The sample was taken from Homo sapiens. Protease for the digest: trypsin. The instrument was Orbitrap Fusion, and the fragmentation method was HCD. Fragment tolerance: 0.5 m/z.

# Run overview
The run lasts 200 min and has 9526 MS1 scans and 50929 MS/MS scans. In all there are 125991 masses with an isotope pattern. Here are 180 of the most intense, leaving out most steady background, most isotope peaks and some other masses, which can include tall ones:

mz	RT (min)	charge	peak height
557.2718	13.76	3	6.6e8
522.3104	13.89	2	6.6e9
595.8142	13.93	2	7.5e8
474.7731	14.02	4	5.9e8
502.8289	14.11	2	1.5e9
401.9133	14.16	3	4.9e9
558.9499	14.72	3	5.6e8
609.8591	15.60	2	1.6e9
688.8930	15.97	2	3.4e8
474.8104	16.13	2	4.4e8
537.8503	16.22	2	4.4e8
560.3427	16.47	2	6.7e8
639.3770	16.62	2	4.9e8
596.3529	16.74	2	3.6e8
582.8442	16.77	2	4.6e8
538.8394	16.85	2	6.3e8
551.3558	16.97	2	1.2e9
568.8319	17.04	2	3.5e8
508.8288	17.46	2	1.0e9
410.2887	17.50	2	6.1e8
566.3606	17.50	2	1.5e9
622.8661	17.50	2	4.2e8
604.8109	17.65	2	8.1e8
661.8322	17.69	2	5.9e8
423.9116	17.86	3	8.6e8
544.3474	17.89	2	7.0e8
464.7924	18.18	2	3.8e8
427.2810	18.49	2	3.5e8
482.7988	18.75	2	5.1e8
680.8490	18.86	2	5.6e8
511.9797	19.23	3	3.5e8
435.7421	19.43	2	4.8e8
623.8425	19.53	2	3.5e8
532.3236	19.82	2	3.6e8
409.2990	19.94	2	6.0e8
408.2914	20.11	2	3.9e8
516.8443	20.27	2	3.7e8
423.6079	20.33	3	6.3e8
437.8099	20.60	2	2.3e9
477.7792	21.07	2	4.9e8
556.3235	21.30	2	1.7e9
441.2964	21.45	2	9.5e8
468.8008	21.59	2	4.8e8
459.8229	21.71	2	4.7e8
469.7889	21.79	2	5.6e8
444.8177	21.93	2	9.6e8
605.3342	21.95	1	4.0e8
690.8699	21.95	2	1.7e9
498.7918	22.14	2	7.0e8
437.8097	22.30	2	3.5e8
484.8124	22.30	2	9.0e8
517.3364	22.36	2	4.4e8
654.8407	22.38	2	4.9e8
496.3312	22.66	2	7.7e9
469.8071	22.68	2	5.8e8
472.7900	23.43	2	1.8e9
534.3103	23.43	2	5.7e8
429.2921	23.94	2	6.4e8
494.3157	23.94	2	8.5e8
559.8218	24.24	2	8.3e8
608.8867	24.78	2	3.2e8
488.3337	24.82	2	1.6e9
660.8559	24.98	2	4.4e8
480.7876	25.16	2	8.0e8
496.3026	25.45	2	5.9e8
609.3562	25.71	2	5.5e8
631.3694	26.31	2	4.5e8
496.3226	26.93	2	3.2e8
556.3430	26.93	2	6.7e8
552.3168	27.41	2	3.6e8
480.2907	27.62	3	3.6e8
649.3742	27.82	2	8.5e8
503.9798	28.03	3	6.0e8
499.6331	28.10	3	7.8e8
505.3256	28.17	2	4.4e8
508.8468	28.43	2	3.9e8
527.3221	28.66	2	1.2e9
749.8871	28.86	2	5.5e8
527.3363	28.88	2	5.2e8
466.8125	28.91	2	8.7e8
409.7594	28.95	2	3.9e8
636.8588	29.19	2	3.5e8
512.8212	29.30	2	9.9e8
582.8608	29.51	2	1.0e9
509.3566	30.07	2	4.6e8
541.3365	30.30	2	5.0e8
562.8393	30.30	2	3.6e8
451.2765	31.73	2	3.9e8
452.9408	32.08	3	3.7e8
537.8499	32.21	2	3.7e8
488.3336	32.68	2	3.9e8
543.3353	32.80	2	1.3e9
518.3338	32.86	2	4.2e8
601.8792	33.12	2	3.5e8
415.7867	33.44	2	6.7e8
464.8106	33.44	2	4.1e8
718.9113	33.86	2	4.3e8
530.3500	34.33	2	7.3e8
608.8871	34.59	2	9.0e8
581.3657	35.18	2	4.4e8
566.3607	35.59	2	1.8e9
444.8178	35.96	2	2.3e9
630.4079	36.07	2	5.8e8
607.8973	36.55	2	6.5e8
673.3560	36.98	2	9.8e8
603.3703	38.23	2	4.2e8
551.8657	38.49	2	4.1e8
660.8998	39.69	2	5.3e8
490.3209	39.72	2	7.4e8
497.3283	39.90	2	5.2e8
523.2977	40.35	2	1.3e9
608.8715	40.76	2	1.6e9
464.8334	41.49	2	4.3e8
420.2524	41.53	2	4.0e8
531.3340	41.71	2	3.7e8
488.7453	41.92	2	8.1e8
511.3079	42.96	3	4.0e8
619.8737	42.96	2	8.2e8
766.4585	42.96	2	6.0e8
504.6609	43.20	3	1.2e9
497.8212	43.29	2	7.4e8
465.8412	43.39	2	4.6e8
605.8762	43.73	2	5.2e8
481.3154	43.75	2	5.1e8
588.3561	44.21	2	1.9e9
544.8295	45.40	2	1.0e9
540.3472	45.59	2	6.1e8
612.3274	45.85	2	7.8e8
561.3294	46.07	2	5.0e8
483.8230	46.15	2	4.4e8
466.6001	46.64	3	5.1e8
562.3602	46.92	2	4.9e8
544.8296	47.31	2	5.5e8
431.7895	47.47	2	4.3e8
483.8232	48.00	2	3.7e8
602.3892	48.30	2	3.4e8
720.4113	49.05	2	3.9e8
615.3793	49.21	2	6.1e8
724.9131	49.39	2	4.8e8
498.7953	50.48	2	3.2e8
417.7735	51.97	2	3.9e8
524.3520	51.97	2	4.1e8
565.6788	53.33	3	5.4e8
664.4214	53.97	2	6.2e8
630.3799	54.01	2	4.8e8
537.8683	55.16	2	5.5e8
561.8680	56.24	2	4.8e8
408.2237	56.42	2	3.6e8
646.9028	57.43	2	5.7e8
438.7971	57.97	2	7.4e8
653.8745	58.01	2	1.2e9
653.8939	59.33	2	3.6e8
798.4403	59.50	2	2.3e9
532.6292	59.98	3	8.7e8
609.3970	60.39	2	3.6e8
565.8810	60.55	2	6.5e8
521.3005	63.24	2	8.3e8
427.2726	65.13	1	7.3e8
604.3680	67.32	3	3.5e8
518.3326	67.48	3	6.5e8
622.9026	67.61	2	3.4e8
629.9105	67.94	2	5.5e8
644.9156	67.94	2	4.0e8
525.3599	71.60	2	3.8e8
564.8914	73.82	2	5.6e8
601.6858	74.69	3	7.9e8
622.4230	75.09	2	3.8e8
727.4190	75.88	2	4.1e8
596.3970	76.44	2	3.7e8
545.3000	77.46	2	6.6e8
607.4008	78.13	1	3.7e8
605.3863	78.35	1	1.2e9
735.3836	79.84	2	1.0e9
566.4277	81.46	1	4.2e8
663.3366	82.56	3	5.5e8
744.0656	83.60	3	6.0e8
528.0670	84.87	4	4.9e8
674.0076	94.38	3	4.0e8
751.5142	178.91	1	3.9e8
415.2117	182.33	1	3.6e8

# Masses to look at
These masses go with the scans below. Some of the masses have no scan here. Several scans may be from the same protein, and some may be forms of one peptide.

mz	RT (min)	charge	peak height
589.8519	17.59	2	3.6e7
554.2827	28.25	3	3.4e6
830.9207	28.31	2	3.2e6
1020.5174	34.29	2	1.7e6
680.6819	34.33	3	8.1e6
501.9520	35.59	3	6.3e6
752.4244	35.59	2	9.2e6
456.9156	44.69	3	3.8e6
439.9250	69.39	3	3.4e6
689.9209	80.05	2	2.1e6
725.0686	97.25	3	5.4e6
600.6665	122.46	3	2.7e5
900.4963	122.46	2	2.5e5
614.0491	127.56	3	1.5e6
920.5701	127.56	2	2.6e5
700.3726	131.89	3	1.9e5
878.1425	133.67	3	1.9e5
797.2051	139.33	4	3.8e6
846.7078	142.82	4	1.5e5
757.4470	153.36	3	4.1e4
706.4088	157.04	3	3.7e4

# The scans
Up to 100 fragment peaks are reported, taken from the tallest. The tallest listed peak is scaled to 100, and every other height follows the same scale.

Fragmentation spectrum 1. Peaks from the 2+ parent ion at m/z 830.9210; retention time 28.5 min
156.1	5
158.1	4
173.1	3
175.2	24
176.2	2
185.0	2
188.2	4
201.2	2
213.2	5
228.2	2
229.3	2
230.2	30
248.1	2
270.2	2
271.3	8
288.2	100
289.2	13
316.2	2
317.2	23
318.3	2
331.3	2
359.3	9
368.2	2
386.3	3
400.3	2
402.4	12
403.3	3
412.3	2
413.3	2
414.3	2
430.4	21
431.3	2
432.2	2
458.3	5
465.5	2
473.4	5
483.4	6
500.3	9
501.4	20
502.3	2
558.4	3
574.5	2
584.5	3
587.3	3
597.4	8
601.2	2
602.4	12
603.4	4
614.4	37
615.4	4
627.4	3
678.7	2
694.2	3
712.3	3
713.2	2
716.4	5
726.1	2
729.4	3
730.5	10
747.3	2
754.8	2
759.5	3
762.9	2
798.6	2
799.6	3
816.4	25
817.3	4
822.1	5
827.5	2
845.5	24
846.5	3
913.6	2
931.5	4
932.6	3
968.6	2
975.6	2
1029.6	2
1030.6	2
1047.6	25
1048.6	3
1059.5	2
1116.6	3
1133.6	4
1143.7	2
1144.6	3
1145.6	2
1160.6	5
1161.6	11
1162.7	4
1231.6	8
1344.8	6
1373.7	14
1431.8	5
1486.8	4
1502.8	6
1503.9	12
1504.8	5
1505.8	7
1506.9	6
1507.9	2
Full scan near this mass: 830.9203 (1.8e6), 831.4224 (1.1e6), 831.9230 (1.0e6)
Marked peaks: 175.2: y1 | 288.2: y2 | 403.3: y3 | 500.3: y4 | 614.4: y5 | 729.4: y6 | 816.4: y7 | 931.5: y8 | 1160.6: y10 | 1231.6: y11 | 1344.8: y12 | 317.2: b1 | 430.4: b2 | 501.4: b3 | 602.4: b4 | 730.5: b5 | 845.5: b6 | 932.6: b7 | 1047.6: b8 | 1161.6: b9 | 1373.7: b11 | 1486.8: b12 | 158.1: y1-NH3 | 271.3: y2-NH3 | 386.3: y3-NH3 | 597.4: y5-NH3 | 412.3: b2-H2O | 584.5: b4-H2O | 827.5: b6-H2O | 1030.6: b8-NH3 | 1144.6: b9-NH3 | 402.4: a2 | 473.4: a3 | 574.5: a4 | 1133.6: a9 | 822.1: precursor-H2O++ | 431.3: b2 iso1 | 502.3: b3 iso1 | 603.4: b4 iso1 | 615.4: y5 iso1 | 817.3: y7 iso1 | 846.5: b6 iso1 | 1048.6: b8 iso1 | 1145.6: b9-NH3 iso1 | 1162.7: b9 iso1
Candidate: (+229.16)-SLATQDSDNPDLR
Reliability: 99%

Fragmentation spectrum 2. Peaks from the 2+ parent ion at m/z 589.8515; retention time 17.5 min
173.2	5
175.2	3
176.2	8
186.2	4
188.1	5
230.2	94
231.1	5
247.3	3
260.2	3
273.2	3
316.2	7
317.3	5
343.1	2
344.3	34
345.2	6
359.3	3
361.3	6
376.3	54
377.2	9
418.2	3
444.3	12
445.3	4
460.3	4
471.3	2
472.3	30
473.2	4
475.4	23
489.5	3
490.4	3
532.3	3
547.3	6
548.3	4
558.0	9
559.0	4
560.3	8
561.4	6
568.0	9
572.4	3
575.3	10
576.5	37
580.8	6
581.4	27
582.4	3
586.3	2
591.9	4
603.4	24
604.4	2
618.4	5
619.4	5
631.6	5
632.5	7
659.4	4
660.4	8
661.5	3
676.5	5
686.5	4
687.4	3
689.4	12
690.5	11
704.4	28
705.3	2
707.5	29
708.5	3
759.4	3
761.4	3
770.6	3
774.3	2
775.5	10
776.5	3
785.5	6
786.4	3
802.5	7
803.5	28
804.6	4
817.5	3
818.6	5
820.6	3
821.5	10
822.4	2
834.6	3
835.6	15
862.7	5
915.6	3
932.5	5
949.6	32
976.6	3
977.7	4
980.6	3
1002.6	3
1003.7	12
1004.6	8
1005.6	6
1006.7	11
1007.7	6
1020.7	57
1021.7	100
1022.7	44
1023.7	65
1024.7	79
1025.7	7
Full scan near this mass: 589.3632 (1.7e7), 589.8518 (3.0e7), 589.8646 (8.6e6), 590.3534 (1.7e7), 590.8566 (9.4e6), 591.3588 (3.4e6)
Marked peaks: 376.3: y1 | 603.4: y3 | 818.6: y6 | 361.3: b1 | 418.2: b2 | 576.5: b4 | 803.5: b6 | 359.3: y1-NH3 | 785.5: b6-H2O | 775.5: a6 | 475.4: y2 or b3 | 704.4: b5 or y4 | 377.2: y1 iso1 | 604.4: y3 iso1 | 804.6: b6 iso1
Candidate: (+229.16)-MGGTQVK(+229.16)
Reliability: 98%

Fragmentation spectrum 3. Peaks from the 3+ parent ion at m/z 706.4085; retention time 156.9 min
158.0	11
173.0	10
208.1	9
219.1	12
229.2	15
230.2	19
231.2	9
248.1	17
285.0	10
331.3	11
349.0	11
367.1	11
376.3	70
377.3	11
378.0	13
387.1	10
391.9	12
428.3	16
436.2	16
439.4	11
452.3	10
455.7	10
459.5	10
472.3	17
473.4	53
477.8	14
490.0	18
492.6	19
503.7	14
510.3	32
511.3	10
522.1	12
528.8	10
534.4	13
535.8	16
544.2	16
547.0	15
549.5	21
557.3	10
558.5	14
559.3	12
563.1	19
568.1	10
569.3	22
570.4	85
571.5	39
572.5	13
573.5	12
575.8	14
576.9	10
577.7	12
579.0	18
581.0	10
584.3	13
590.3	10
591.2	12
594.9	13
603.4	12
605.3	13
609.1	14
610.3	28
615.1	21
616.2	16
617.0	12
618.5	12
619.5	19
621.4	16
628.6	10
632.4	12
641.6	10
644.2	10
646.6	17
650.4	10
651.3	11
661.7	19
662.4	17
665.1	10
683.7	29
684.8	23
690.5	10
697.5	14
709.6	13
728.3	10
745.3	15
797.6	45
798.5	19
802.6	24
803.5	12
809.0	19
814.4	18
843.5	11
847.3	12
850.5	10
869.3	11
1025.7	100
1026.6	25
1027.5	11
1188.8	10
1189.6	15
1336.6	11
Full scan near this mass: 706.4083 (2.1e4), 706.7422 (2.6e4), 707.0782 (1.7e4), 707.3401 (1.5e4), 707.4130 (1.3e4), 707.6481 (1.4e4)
Marked peaks: 376.3: y1 | 473.4: y2 | 570.4: y3 | 683.7: y4 | 547.0: y7++ | 650.4: b4 | 797.6: b5 | 1025.7: b7 | 1188.8: b8 | 594.9: b8++ | 632.4: b4-H2O | 377.3: y1 iso1 | 571.5: y3 iso1 | 798.5: b5 iso1 | 1026.6: b7 iso1
Candidate: (+229.16)-VYTGFLDYFVLPPK(+229.16)
Reliability: 98%

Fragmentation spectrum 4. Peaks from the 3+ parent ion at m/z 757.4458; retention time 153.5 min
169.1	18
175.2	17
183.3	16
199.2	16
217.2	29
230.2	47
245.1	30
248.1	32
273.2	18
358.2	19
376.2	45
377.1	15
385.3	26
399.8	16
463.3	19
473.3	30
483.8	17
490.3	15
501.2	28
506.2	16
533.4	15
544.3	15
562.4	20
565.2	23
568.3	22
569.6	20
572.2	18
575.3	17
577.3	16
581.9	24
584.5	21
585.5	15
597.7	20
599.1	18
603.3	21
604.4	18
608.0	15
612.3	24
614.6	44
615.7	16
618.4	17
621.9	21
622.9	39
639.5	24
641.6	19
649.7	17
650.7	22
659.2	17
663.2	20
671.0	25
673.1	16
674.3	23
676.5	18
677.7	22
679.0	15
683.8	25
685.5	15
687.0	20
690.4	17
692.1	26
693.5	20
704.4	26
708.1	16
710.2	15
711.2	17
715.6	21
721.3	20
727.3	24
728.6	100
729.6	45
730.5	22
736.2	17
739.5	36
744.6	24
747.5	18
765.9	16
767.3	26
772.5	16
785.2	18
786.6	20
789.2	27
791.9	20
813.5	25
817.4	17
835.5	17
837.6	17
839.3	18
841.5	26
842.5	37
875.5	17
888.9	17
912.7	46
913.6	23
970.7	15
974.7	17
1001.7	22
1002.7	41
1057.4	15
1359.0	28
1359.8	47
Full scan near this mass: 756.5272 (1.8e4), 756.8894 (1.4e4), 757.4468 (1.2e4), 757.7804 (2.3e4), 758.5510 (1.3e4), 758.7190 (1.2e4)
Marked peaks: 175.2: y1 | 385.3: y3 | 1001.7: y8 | 1359.0: y11 | 715.6: y12++ | 970.7: y17++ | 614.6: b4 | 728.6: b5 | 841.5: b6 | 912.7: b7 | 615.7: b4 iso1 | 729.6: b5 iso1 | 913.6: b7 iso1
Candidate: (+229.16)-TLGLNIAPFINQFQVPIR
Reliability: 99%

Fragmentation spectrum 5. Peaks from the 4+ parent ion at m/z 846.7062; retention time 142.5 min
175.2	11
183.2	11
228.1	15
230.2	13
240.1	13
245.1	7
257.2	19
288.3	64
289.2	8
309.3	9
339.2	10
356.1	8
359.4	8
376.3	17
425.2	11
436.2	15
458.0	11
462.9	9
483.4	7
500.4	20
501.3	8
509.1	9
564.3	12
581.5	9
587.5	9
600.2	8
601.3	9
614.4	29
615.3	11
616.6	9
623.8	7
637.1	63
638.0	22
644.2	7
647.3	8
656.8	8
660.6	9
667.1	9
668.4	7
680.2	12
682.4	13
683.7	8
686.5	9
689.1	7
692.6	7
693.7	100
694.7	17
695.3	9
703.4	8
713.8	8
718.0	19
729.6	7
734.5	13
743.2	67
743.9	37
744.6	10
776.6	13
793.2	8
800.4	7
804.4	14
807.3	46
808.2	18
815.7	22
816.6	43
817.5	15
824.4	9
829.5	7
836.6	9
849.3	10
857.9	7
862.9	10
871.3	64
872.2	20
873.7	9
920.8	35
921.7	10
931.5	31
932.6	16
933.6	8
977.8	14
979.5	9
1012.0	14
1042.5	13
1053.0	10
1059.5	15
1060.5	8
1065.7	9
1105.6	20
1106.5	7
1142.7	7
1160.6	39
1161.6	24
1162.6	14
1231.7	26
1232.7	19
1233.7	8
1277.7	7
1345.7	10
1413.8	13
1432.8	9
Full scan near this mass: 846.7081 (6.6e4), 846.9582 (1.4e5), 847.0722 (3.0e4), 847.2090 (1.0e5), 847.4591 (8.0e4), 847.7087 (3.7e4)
Against scan 1, this peptide measures about 1722.97 Da heavier. Recurring here: that scan's y2, y4, y5, y6, y7, y8, y10 and y11.
Marked peaks: 175.2: y1 | 288.3: y2 | 500.4: y4 | 614.4: y5 | 729.6: y6 | 816.6: y7 | 931.5: y8 | 1059.5: y9 | 1160.6: y10 | 1231.7: y11 | 587.5: b1 | 458.0: b4++ | 637.1: b7++ | 693.7: b8++ | 743.2: b9++ | 807.3: b10++ | 871.3: b11++ | 920.8: b12++ | 483.4: y4-NH3 | 1042.5: y9-NH3 | 1142.7: y10-H2O | 1413.8: y13-H2O | 501.3: y4 iso1 | 615.3: y5 iso1 | 817.5: y7 iso1 | 932.6: y8 iso1 | 1060.5: y9 iso1 | 1161.6: y10 iso1 | 1232.7: y11 iso1
Candidate: (+229.16)-K(+229.16)PTETQELVQQVLSLATQDSDNPDLR
Reliability: 99%

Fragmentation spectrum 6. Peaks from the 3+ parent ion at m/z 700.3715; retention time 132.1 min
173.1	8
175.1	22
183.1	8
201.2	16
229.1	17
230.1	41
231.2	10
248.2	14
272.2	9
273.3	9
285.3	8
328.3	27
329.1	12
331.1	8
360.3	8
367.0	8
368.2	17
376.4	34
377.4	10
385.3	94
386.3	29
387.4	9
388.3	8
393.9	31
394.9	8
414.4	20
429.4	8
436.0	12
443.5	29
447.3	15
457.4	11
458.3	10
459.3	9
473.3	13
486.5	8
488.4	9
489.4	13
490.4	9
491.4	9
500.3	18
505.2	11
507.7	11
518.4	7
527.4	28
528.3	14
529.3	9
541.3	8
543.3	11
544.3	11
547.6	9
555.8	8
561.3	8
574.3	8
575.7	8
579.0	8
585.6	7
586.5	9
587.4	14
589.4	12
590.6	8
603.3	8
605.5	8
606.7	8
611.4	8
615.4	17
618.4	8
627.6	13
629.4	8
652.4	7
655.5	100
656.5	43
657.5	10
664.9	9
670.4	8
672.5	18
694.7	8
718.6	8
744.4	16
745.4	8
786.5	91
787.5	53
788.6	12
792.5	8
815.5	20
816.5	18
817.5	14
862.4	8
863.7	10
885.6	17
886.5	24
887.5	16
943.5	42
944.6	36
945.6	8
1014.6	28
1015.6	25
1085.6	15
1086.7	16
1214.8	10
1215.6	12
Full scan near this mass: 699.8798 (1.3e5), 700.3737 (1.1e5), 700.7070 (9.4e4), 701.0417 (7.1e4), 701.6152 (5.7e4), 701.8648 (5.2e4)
Marked peaks: 175.1: y1 | 385.3: y3 | 500.3: y4 | 615.4: y5 | 744.4: y6 | 815.5: y7 | 886.5: y8 | 943.5: y9 | 543.3: y11++ | 414.4: b2 | 527.4: b3 | 655.5: b4 | 786.5: b5 | 393.9: b5++ | 885.6: b6 | 579.0: b9++ | 368.2: y3-NH3 | 273.3: a1 | 1014.6: y10 or b7 | 1085.6: y11 or b8 | 694.7: precursor-H2O+++ | 386.3: y3 iso1 | 656.5: b4 iso1 | 745.4: y6 iso1 | 787.5: b5 iso1 | 887.5: y8 iso1
Candidate: (+229.16)-ALLQMVEAAGAAEDDPLR
Reliability: 99%

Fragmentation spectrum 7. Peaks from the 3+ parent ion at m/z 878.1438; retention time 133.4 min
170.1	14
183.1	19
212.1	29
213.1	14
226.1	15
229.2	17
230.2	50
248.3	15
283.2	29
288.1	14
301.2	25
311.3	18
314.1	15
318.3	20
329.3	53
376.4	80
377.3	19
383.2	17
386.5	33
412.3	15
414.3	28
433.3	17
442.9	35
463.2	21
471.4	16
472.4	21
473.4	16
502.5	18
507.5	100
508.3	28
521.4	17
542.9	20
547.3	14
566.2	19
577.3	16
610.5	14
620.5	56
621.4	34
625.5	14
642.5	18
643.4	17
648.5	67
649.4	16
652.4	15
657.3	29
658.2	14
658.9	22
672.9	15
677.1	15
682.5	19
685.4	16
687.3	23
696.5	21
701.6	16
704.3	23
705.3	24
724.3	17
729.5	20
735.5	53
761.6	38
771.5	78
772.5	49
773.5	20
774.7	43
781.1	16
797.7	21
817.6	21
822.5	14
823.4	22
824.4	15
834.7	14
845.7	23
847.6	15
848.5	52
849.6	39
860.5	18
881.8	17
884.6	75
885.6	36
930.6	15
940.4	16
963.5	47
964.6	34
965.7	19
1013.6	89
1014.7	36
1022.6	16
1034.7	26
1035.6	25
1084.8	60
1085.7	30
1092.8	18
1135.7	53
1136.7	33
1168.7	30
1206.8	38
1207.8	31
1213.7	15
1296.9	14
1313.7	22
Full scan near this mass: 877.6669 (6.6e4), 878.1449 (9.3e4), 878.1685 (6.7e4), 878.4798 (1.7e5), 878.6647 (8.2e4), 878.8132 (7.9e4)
Marked peaks: 376.4: y1 | 507.5: y2 | 620.5: y3 | 735.5: y4 | 848.5: y5 | 963.5: y6 | 1034.7: y7 | 1135.7: y8 | 1206.8: y9 | 329.3: b1 | 642.5: b4 | 771.5: b5 | 884.6: b6 | 1013.6: b7 | 1084.8: b8 | 1313.7: b10 | 648.5: b10-H2O++ | 301.2: a1 | 377.3: y1 iso1 | 508.3: y2 iso1 | 772.5: b5 iso1 | 885.6: b6 iso1 | 964.6: y6 iso1 | 1014.7: b7 iso1 | 1085.7: b8 iso1 | 1136.7: y8 iso1 | 1207.8: y9 iso1
Candidate: (+229.16)-VPTDEIEAQTLATADLDLMK(+229.16)
Reliability: 99%

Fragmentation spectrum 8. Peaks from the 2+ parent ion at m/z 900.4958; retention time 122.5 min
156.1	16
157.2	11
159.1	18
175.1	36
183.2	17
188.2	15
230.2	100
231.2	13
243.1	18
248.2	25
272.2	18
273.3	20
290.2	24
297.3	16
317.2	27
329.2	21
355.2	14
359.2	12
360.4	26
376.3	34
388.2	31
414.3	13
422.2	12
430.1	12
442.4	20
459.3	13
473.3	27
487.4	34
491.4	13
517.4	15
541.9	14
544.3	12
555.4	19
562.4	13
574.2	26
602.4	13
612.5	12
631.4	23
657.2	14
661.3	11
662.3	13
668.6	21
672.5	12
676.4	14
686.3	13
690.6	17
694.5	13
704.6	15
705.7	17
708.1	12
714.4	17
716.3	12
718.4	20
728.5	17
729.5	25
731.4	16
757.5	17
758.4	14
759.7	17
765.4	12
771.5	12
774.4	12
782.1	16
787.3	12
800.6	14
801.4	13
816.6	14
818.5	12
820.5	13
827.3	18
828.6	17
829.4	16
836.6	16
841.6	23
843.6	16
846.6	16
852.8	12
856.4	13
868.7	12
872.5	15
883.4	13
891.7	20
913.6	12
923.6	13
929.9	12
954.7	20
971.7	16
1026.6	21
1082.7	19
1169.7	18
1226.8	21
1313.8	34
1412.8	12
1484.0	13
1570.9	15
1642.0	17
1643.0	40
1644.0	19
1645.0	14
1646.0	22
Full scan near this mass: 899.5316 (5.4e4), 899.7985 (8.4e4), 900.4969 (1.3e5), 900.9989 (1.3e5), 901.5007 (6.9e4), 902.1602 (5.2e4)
Marked peaks: 175.1: y1 | 290.2: y2 | 718.4: y5 | 846.6: y6 | 1169.7: y9 | 1226.8: y10 | 1313.8: y11 | 1412.8: y12 | 1484.0: y13 | 317.2: b1 | 388.2: b2 | 487.4: b3 | 631.4: b5 | 728.5: b6 | 841.6: b7 | 954.7: b8 | 1082.7: b9 | 272.2: y2-H2O | 360.4: a2 | 459.3: a3 | 891.7: precursor-H2O++ | 159.1: imm W
Candidate: (+229.16)-SAVSGPLLQWLEDR
Reliability: 99%

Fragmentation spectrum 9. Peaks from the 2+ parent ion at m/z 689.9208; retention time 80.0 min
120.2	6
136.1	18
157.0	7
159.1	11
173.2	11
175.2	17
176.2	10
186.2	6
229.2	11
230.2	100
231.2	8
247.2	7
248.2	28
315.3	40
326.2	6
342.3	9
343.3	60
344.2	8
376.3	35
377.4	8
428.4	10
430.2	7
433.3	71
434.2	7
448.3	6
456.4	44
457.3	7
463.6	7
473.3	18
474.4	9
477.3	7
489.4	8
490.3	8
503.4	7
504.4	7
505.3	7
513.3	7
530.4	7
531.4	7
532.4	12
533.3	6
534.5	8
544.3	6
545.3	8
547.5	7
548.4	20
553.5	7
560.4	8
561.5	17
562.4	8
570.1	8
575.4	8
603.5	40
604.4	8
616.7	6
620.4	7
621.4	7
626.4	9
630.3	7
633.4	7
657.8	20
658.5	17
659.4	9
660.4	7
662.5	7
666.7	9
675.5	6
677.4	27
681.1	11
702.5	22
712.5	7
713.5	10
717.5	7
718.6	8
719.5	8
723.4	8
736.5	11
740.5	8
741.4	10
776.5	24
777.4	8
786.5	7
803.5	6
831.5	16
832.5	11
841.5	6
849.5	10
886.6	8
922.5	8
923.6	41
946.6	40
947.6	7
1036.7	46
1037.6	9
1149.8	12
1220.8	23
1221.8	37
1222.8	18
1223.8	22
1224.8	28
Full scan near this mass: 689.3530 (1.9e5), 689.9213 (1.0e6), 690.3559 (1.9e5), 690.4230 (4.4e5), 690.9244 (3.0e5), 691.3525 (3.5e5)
Marked peaks: 376.3: y1 | 433.3: y2 | 548.4: y3 | 677.4: y4 | 776.5: y5 | 923.6: y6 | 1036.7: y7 | 343.3: b1 | 456.4: b2 | 603.5: b3 | 702.5: b4 | 831.5: b5 | 946.6: b6 | 530.4: y3-H2O | 315.3: a1 | 428.4: a2 | 575.4: a3 | 681.1: precursor-H2O++ | 120.2: imm F | 377.4: y1 iso1 | 434.2: y2 iso1 | 457.3: b2 iso1 | 604.4: b3 iso1 | 777.4: y5 iso1 | 832.5: b5 iso1 | 947.6: b6 iso1 | 1037.6: y7 iso1
Candidate: (+229.16)-ILFVEDGK(+229.16)
Reliability: 99%

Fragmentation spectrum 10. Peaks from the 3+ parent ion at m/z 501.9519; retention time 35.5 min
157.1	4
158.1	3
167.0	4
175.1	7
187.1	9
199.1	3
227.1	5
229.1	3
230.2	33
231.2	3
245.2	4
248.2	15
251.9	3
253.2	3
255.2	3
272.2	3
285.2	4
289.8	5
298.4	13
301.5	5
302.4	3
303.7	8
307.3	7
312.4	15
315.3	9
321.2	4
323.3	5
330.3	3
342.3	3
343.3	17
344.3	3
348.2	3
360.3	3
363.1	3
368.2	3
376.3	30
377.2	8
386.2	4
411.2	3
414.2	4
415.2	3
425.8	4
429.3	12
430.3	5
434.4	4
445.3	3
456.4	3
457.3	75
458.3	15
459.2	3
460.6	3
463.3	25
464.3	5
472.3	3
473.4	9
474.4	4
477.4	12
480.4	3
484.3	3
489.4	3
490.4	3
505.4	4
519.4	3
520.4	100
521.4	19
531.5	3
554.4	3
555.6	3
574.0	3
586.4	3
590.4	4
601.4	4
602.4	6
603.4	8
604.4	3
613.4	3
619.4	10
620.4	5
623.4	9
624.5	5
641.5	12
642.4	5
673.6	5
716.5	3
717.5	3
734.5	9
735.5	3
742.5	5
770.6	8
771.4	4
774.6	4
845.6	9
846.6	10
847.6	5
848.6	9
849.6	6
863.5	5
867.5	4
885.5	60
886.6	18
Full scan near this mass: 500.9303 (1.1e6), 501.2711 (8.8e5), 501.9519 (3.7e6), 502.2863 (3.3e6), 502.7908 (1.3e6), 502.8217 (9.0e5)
Marked peaks: 376.3: y1 | 463.3: y2 | 520.4: y3 | 619.4: y4 | 734.5: y5 | 863.5: y6 | 343.3: b1 | 457.3: b2 | 554.4: b3 | 641.5: b4 | 885.5: b6 | 445.3: y2-H2O | 601.4: y4-H2O | 623.4: b4-H2O | 315.3: a1 | 429.3: a2 | 377.2: y1 iso1 | 458.3: b2 iso1 | 464.3: y2 iso1 | 620.4: y4 iso1 | 642.4: b4 iso1 | 735.5: y5 iso1 | 886.6: b6 iso1
Candidate: (+229.16)-INPSEDVGSK(+229.16)
Reliability: 99%

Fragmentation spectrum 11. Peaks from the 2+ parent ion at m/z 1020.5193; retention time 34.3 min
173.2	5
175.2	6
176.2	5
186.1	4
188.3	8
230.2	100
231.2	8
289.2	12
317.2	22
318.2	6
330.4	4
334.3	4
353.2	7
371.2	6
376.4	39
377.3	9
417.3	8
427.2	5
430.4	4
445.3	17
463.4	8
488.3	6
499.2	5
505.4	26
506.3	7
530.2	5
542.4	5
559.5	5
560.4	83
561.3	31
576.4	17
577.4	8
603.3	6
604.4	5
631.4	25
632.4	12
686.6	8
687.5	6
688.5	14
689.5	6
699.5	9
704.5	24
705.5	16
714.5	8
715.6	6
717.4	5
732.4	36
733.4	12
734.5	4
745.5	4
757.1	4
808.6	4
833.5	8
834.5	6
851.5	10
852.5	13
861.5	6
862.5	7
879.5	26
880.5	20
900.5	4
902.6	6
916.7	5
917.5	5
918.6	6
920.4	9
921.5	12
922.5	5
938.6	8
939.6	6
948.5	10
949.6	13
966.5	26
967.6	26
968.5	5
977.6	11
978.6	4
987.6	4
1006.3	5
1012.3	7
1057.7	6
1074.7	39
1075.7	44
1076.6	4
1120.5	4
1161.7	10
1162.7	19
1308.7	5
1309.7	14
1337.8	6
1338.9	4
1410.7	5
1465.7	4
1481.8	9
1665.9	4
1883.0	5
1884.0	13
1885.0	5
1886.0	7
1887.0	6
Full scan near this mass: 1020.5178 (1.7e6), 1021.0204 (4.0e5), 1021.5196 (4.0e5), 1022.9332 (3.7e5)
Marked peaks: 376.4: y1 | 505.4: y2 | 576.4: y3 | 704.5: y4 | 833.5: y5 | 920.4: y6 | 977.6: y7 | 1074.7: y8 | 1161.7: y9 | 317.2: b1 | 445.3: b2 | 560.4: b3 | 631.4: b4 | 732.4: b5 | 879.5: b6 | 966.5: b7 | 1120.5: b9 | 488.3: y2-NH3 | 559.5: y3-NH3 | 686.6: y4-H2O | 902.6: y6-H2O | 1057.7: y8-NH3 | 427.2: b2-H2O | 542.4: b3-H2O | 714.5: b5-H2O | 861.5: b6-H2O | 948.5: b7-H2O | 949.6: b7-NH3 | 289.2: a1 | 417.3: a2 | 851.5: a6 | 938.6: a7 | 377.3: y1 iso1 | 506.3: y2 iso1 | 561.3: b3 iso1 | 577.4: y3 iso1 | 632.4: b4 iso1 | 733.4: b5 iso1 | 978.6: y7 iso1
Candidate: (+229.16)-SQDATFSPGSEQAEK(+229.16)
Reliability: 99%

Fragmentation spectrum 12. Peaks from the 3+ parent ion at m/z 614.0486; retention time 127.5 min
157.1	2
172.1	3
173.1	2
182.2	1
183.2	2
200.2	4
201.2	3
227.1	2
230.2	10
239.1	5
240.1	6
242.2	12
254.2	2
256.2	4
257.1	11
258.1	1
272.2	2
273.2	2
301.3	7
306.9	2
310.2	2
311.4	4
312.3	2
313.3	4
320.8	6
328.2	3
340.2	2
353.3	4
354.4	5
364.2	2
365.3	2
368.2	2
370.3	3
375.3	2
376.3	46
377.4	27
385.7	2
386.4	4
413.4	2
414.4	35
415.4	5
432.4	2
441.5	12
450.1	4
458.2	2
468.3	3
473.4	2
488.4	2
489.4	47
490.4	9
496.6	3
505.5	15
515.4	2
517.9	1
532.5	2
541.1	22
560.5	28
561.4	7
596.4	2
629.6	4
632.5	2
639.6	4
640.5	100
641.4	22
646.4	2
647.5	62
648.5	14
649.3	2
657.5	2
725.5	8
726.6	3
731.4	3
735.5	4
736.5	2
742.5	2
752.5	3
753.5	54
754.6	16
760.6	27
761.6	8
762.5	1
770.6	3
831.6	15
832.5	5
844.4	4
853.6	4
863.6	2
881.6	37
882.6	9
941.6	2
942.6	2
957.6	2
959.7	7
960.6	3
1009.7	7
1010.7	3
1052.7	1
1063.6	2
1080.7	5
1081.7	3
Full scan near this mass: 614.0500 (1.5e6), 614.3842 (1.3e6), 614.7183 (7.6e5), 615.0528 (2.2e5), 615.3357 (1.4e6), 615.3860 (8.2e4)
Marked peaks: 376.3: y1 | 489.4: y2 | 560.5: y3 | 647.5: y4 | 760.6: y5 | 831.6: y6 | 959.7: y7 | 770.6: y12++ | 301.3: b1 | 414.4: b2 | 640.5: b4 | 753.5: b5 | 881.6: b6 | 441.5: b6++ | 1009.7: b7 | 505.5: b7++ | 1080.7: b8 | 541.1: b8++ | 629.6: y4-H2O | 742.5: y5-H2O | 942.6: y7-NH3 | 735.5: b5-H2O | 863.6: b6-H2O | 386.4: a2 | 725.5: a5 | 415.4: b2 iso1 | 490.4: y2 iso1 | 561.4: y3 iso1 | 641.4: b4 iso1 | 648.5: y4 iso1 | 736.5: b5-H2O iso1 | 754.6: b5 iso1 | 761.6: y5 iso1 | 832.5: y6 iso1 | 882.6: b6 iso1 | 960.6: y7 iso1 | 1010.7: b7 iso1 | 1081.7: b8 iso1
Candidate: (+229.16)-ALPELQQALSALK(+229.16)
Reliability: 99%

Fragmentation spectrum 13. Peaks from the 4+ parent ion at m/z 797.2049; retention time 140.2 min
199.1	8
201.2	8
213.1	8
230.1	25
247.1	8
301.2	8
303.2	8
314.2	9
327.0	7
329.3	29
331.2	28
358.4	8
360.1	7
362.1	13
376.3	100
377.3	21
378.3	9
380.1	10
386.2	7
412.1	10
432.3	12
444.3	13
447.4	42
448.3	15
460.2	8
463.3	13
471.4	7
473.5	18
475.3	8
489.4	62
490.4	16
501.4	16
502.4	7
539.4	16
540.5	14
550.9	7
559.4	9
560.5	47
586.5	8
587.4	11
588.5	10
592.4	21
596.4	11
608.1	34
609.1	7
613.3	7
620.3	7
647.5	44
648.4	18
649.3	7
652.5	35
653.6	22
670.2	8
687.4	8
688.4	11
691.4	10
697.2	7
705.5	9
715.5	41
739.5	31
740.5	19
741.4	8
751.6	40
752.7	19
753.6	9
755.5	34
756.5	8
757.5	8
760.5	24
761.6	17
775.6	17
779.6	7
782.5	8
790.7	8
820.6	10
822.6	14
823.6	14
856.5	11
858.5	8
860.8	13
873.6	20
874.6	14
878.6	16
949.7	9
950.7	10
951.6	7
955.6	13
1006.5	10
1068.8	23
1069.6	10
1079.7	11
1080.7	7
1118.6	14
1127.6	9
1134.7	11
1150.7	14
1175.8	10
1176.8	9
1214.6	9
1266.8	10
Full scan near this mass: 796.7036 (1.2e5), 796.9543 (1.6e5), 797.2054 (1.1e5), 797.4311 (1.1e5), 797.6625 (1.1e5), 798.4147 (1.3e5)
Marked peaks: 376.3: y1 | 489.4: y2 | 560.5: y3 | 647.5: y4 | 760.5: y5 | 873.6: y6 | 1266.8: y22++ | 329.3: b1 | 539.4: b3 | 652.5: b4 | 751.6: b5 | 822.6: b6 | 950.7: b7 | 1079.7: b8 | 471.4: y2-H2O | 775.6: b13-H2O++ | 377.3: y1 iso1 | 490.4: y2 iso1 | 648.4: y4 iso1 | 752.7: b5 iso1 | 951.6: b7 iso1 | 1080.7: b8 iso1
Candidate: (+229.16)-VPILVAQEGESSQQLNDSSVIISALK(+229.16) isolated at M+2
Reliability: 99%

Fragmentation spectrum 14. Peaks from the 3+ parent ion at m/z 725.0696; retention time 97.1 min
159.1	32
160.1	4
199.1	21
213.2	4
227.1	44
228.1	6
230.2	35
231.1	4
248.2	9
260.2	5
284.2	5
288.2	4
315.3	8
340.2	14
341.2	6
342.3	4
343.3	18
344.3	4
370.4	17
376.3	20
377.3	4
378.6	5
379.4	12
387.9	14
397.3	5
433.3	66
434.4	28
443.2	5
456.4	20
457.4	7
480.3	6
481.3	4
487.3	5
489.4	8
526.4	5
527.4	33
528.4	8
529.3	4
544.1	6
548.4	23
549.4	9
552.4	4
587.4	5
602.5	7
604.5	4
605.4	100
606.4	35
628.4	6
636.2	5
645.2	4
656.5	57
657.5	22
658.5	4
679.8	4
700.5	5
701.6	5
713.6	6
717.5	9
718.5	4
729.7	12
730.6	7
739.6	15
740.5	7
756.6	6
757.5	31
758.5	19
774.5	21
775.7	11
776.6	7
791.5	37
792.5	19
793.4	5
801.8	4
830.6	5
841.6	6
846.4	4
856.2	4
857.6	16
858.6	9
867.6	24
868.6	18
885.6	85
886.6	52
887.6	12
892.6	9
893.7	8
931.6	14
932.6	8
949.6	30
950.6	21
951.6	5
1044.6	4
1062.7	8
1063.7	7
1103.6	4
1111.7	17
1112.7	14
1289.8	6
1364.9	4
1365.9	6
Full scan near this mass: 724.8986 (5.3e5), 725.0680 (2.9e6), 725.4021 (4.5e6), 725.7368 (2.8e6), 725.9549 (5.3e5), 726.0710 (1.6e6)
Marked peaks: 376.3: y1 | 433.3: y2 | 548.4: y3 | 605.4: y4 | 791.5: y5 | 892.6: y6 | 949.6: y7 | 1062.7: y8 | 343.3: b1 | 456.4: b2 | 527.4: b3 | 656.5: b4 | 757.5: b5 | 379.4: b5++ | 885.6: b6 | 1111.7: b8 | 774.5: y5-NH3 | 931.6: y7-H2O | 1044.6: y8-H2O | 739.6: b5-H2O | 867.6: b6-H2O | 1364.9: b11-H2O | 315.3: a1 | 628.4: a4 | 857.6: a6 | 159.1: imm W | 377.3: y1 iso1 | 457.4: b2 iso1 | 528.4: b3 iso1 | 549.4: y3 iso1 | 606.4: y4 iso1 | 657.5: b4 iso1 | 740.5: b5-H2O iso1 | 758.5: b5 iso1 | 775.7: y5-NH3 iso1 | 792.5: y5 iso1 | 886.6: b6 iso1 | 950.6: y7 iso1 | 1063.7: y8 iso1 | 1112.7: b8 iso1
Candidate: (+229.16)-ILAETQPELGTWGDGK(+229.16)
Reliability: 99%

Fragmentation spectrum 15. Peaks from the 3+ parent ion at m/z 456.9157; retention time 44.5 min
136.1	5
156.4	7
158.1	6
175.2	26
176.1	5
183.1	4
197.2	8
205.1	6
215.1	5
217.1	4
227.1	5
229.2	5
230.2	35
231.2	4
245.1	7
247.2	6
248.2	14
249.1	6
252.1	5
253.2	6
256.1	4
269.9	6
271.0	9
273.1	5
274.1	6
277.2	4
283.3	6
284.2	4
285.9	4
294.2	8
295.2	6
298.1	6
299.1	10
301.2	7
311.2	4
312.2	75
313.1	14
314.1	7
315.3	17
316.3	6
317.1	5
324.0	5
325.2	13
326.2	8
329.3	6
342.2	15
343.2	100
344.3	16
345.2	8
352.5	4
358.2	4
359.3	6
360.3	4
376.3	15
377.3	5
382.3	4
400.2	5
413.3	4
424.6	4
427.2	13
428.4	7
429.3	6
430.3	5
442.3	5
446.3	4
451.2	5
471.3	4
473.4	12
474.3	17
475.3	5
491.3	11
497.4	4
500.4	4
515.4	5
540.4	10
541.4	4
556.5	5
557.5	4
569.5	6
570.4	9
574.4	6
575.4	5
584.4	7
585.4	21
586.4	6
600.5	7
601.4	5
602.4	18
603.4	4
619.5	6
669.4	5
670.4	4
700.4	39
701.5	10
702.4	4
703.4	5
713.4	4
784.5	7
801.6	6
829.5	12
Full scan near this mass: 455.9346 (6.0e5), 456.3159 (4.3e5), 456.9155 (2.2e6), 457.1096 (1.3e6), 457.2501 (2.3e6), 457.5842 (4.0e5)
Marked peaks: 175.2: y1 | 312.2: y2 | 427.2: y3 | 540.4: y4 | 271.0: y4++ | 669.4: y5 | 784.5: y6 | 343.2: b1 | 585.4: b3 | 700.4: b4 | 829.5: b5 | 294.2: y2-H2O | 315.3: a1 | 541.4: y4 iso1 | 586.4: b3 iso1 | 701.5: b4 iso1
Candidate: (+229.16)-LLEDELDHR
Reliability: 99%

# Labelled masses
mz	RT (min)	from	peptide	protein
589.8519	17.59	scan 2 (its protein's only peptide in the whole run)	(+229.16)-MGGTQVK(+229.16)	DIXDC1 (rests on one peptide)
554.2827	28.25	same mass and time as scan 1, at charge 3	(+229.16)-SLATQDSDNPDLR	AP1B1 (or a close relative)
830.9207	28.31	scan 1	(+229.16)-SLATQDSDNPDLR	AP1B1 (or a close relative)
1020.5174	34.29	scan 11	(+229.16)-SQDATFSPGSEQAEK(+229.16)	ZC3HC1
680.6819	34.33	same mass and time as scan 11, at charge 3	(+229.16)-SQDATFSPGSEQAEK(+229.16)	ZC3HC1
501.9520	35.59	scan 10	(+229.16)-INPSEDVGSK(+229.16)	AHCTF1
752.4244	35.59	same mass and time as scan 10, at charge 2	(+229.16)-INPSEDVGSK(+229.16)	AHCTF1
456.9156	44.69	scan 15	(+229.16)-LLEDELDHR	ZC3HC1
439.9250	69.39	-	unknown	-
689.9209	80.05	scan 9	(+229.16)-ILFVEDGK(+229.16)	AP1B1
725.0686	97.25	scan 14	(+229.16)-ILAETQPELGTWGDGK(+229.16)	STX18
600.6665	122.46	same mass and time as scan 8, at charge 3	(+229.16)-SAVSGPLLQWLEDR	BRCC3
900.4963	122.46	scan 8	(+229.16)-SAVSGPLLQWLEDR	BRCC3
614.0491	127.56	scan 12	(+229.16)-ALPELQQALSALK(+229.16)	SARM1
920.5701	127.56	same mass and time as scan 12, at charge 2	(+229.16)-ALPELQQALSALK(+229.16)	SARM1
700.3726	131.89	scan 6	(+229.16)-ALLQMVEAAGAAEDDPLR	SLC4A2
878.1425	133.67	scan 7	(+229.16)-VPTDEIEAQTLATADLDLMK(+229.16)	SLC4A2
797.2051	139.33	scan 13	(+229.16)-VPILVAQEGESSQQLNDSSVIISALK(+229.16) isolated at M+2	PTGES2
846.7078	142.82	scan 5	(+229.16)-K(+229.16)PTETQELVQQVLSLATQDSDNPDLR	AP1B1
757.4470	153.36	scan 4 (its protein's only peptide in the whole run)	(+229.16)-TLGLNIAPFINQFQVPIR	PRMT9 (rests on one peptide)
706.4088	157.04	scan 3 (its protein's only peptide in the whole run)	(+229.16)-VYTGFLDYFVLPPK(+229.16)	TMEM131 (rests on one peptide)

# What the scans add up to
- Scans 1, 5 and 9: 3 peptides of AP-1 complex subunit beta-1 (AP1B1, Q10567). These scans cover residues 495-520 and 833-840 of its 949 residues. 1 of the peptides could also come from a close relative.
- Scans 6 and 7: 2 peptides of Anion exchange protein 2 (SLC4A2, P04920). These scans cover residues 255-274 and 659-676 of its 1241 residues.
- Scans 11 and 15: 2 peptides of Zinc finger C3HC-type protein 1 (ZC3HC1, Q86WB0). These scans cover residues 220-228 and 329-343 of its 502 residues.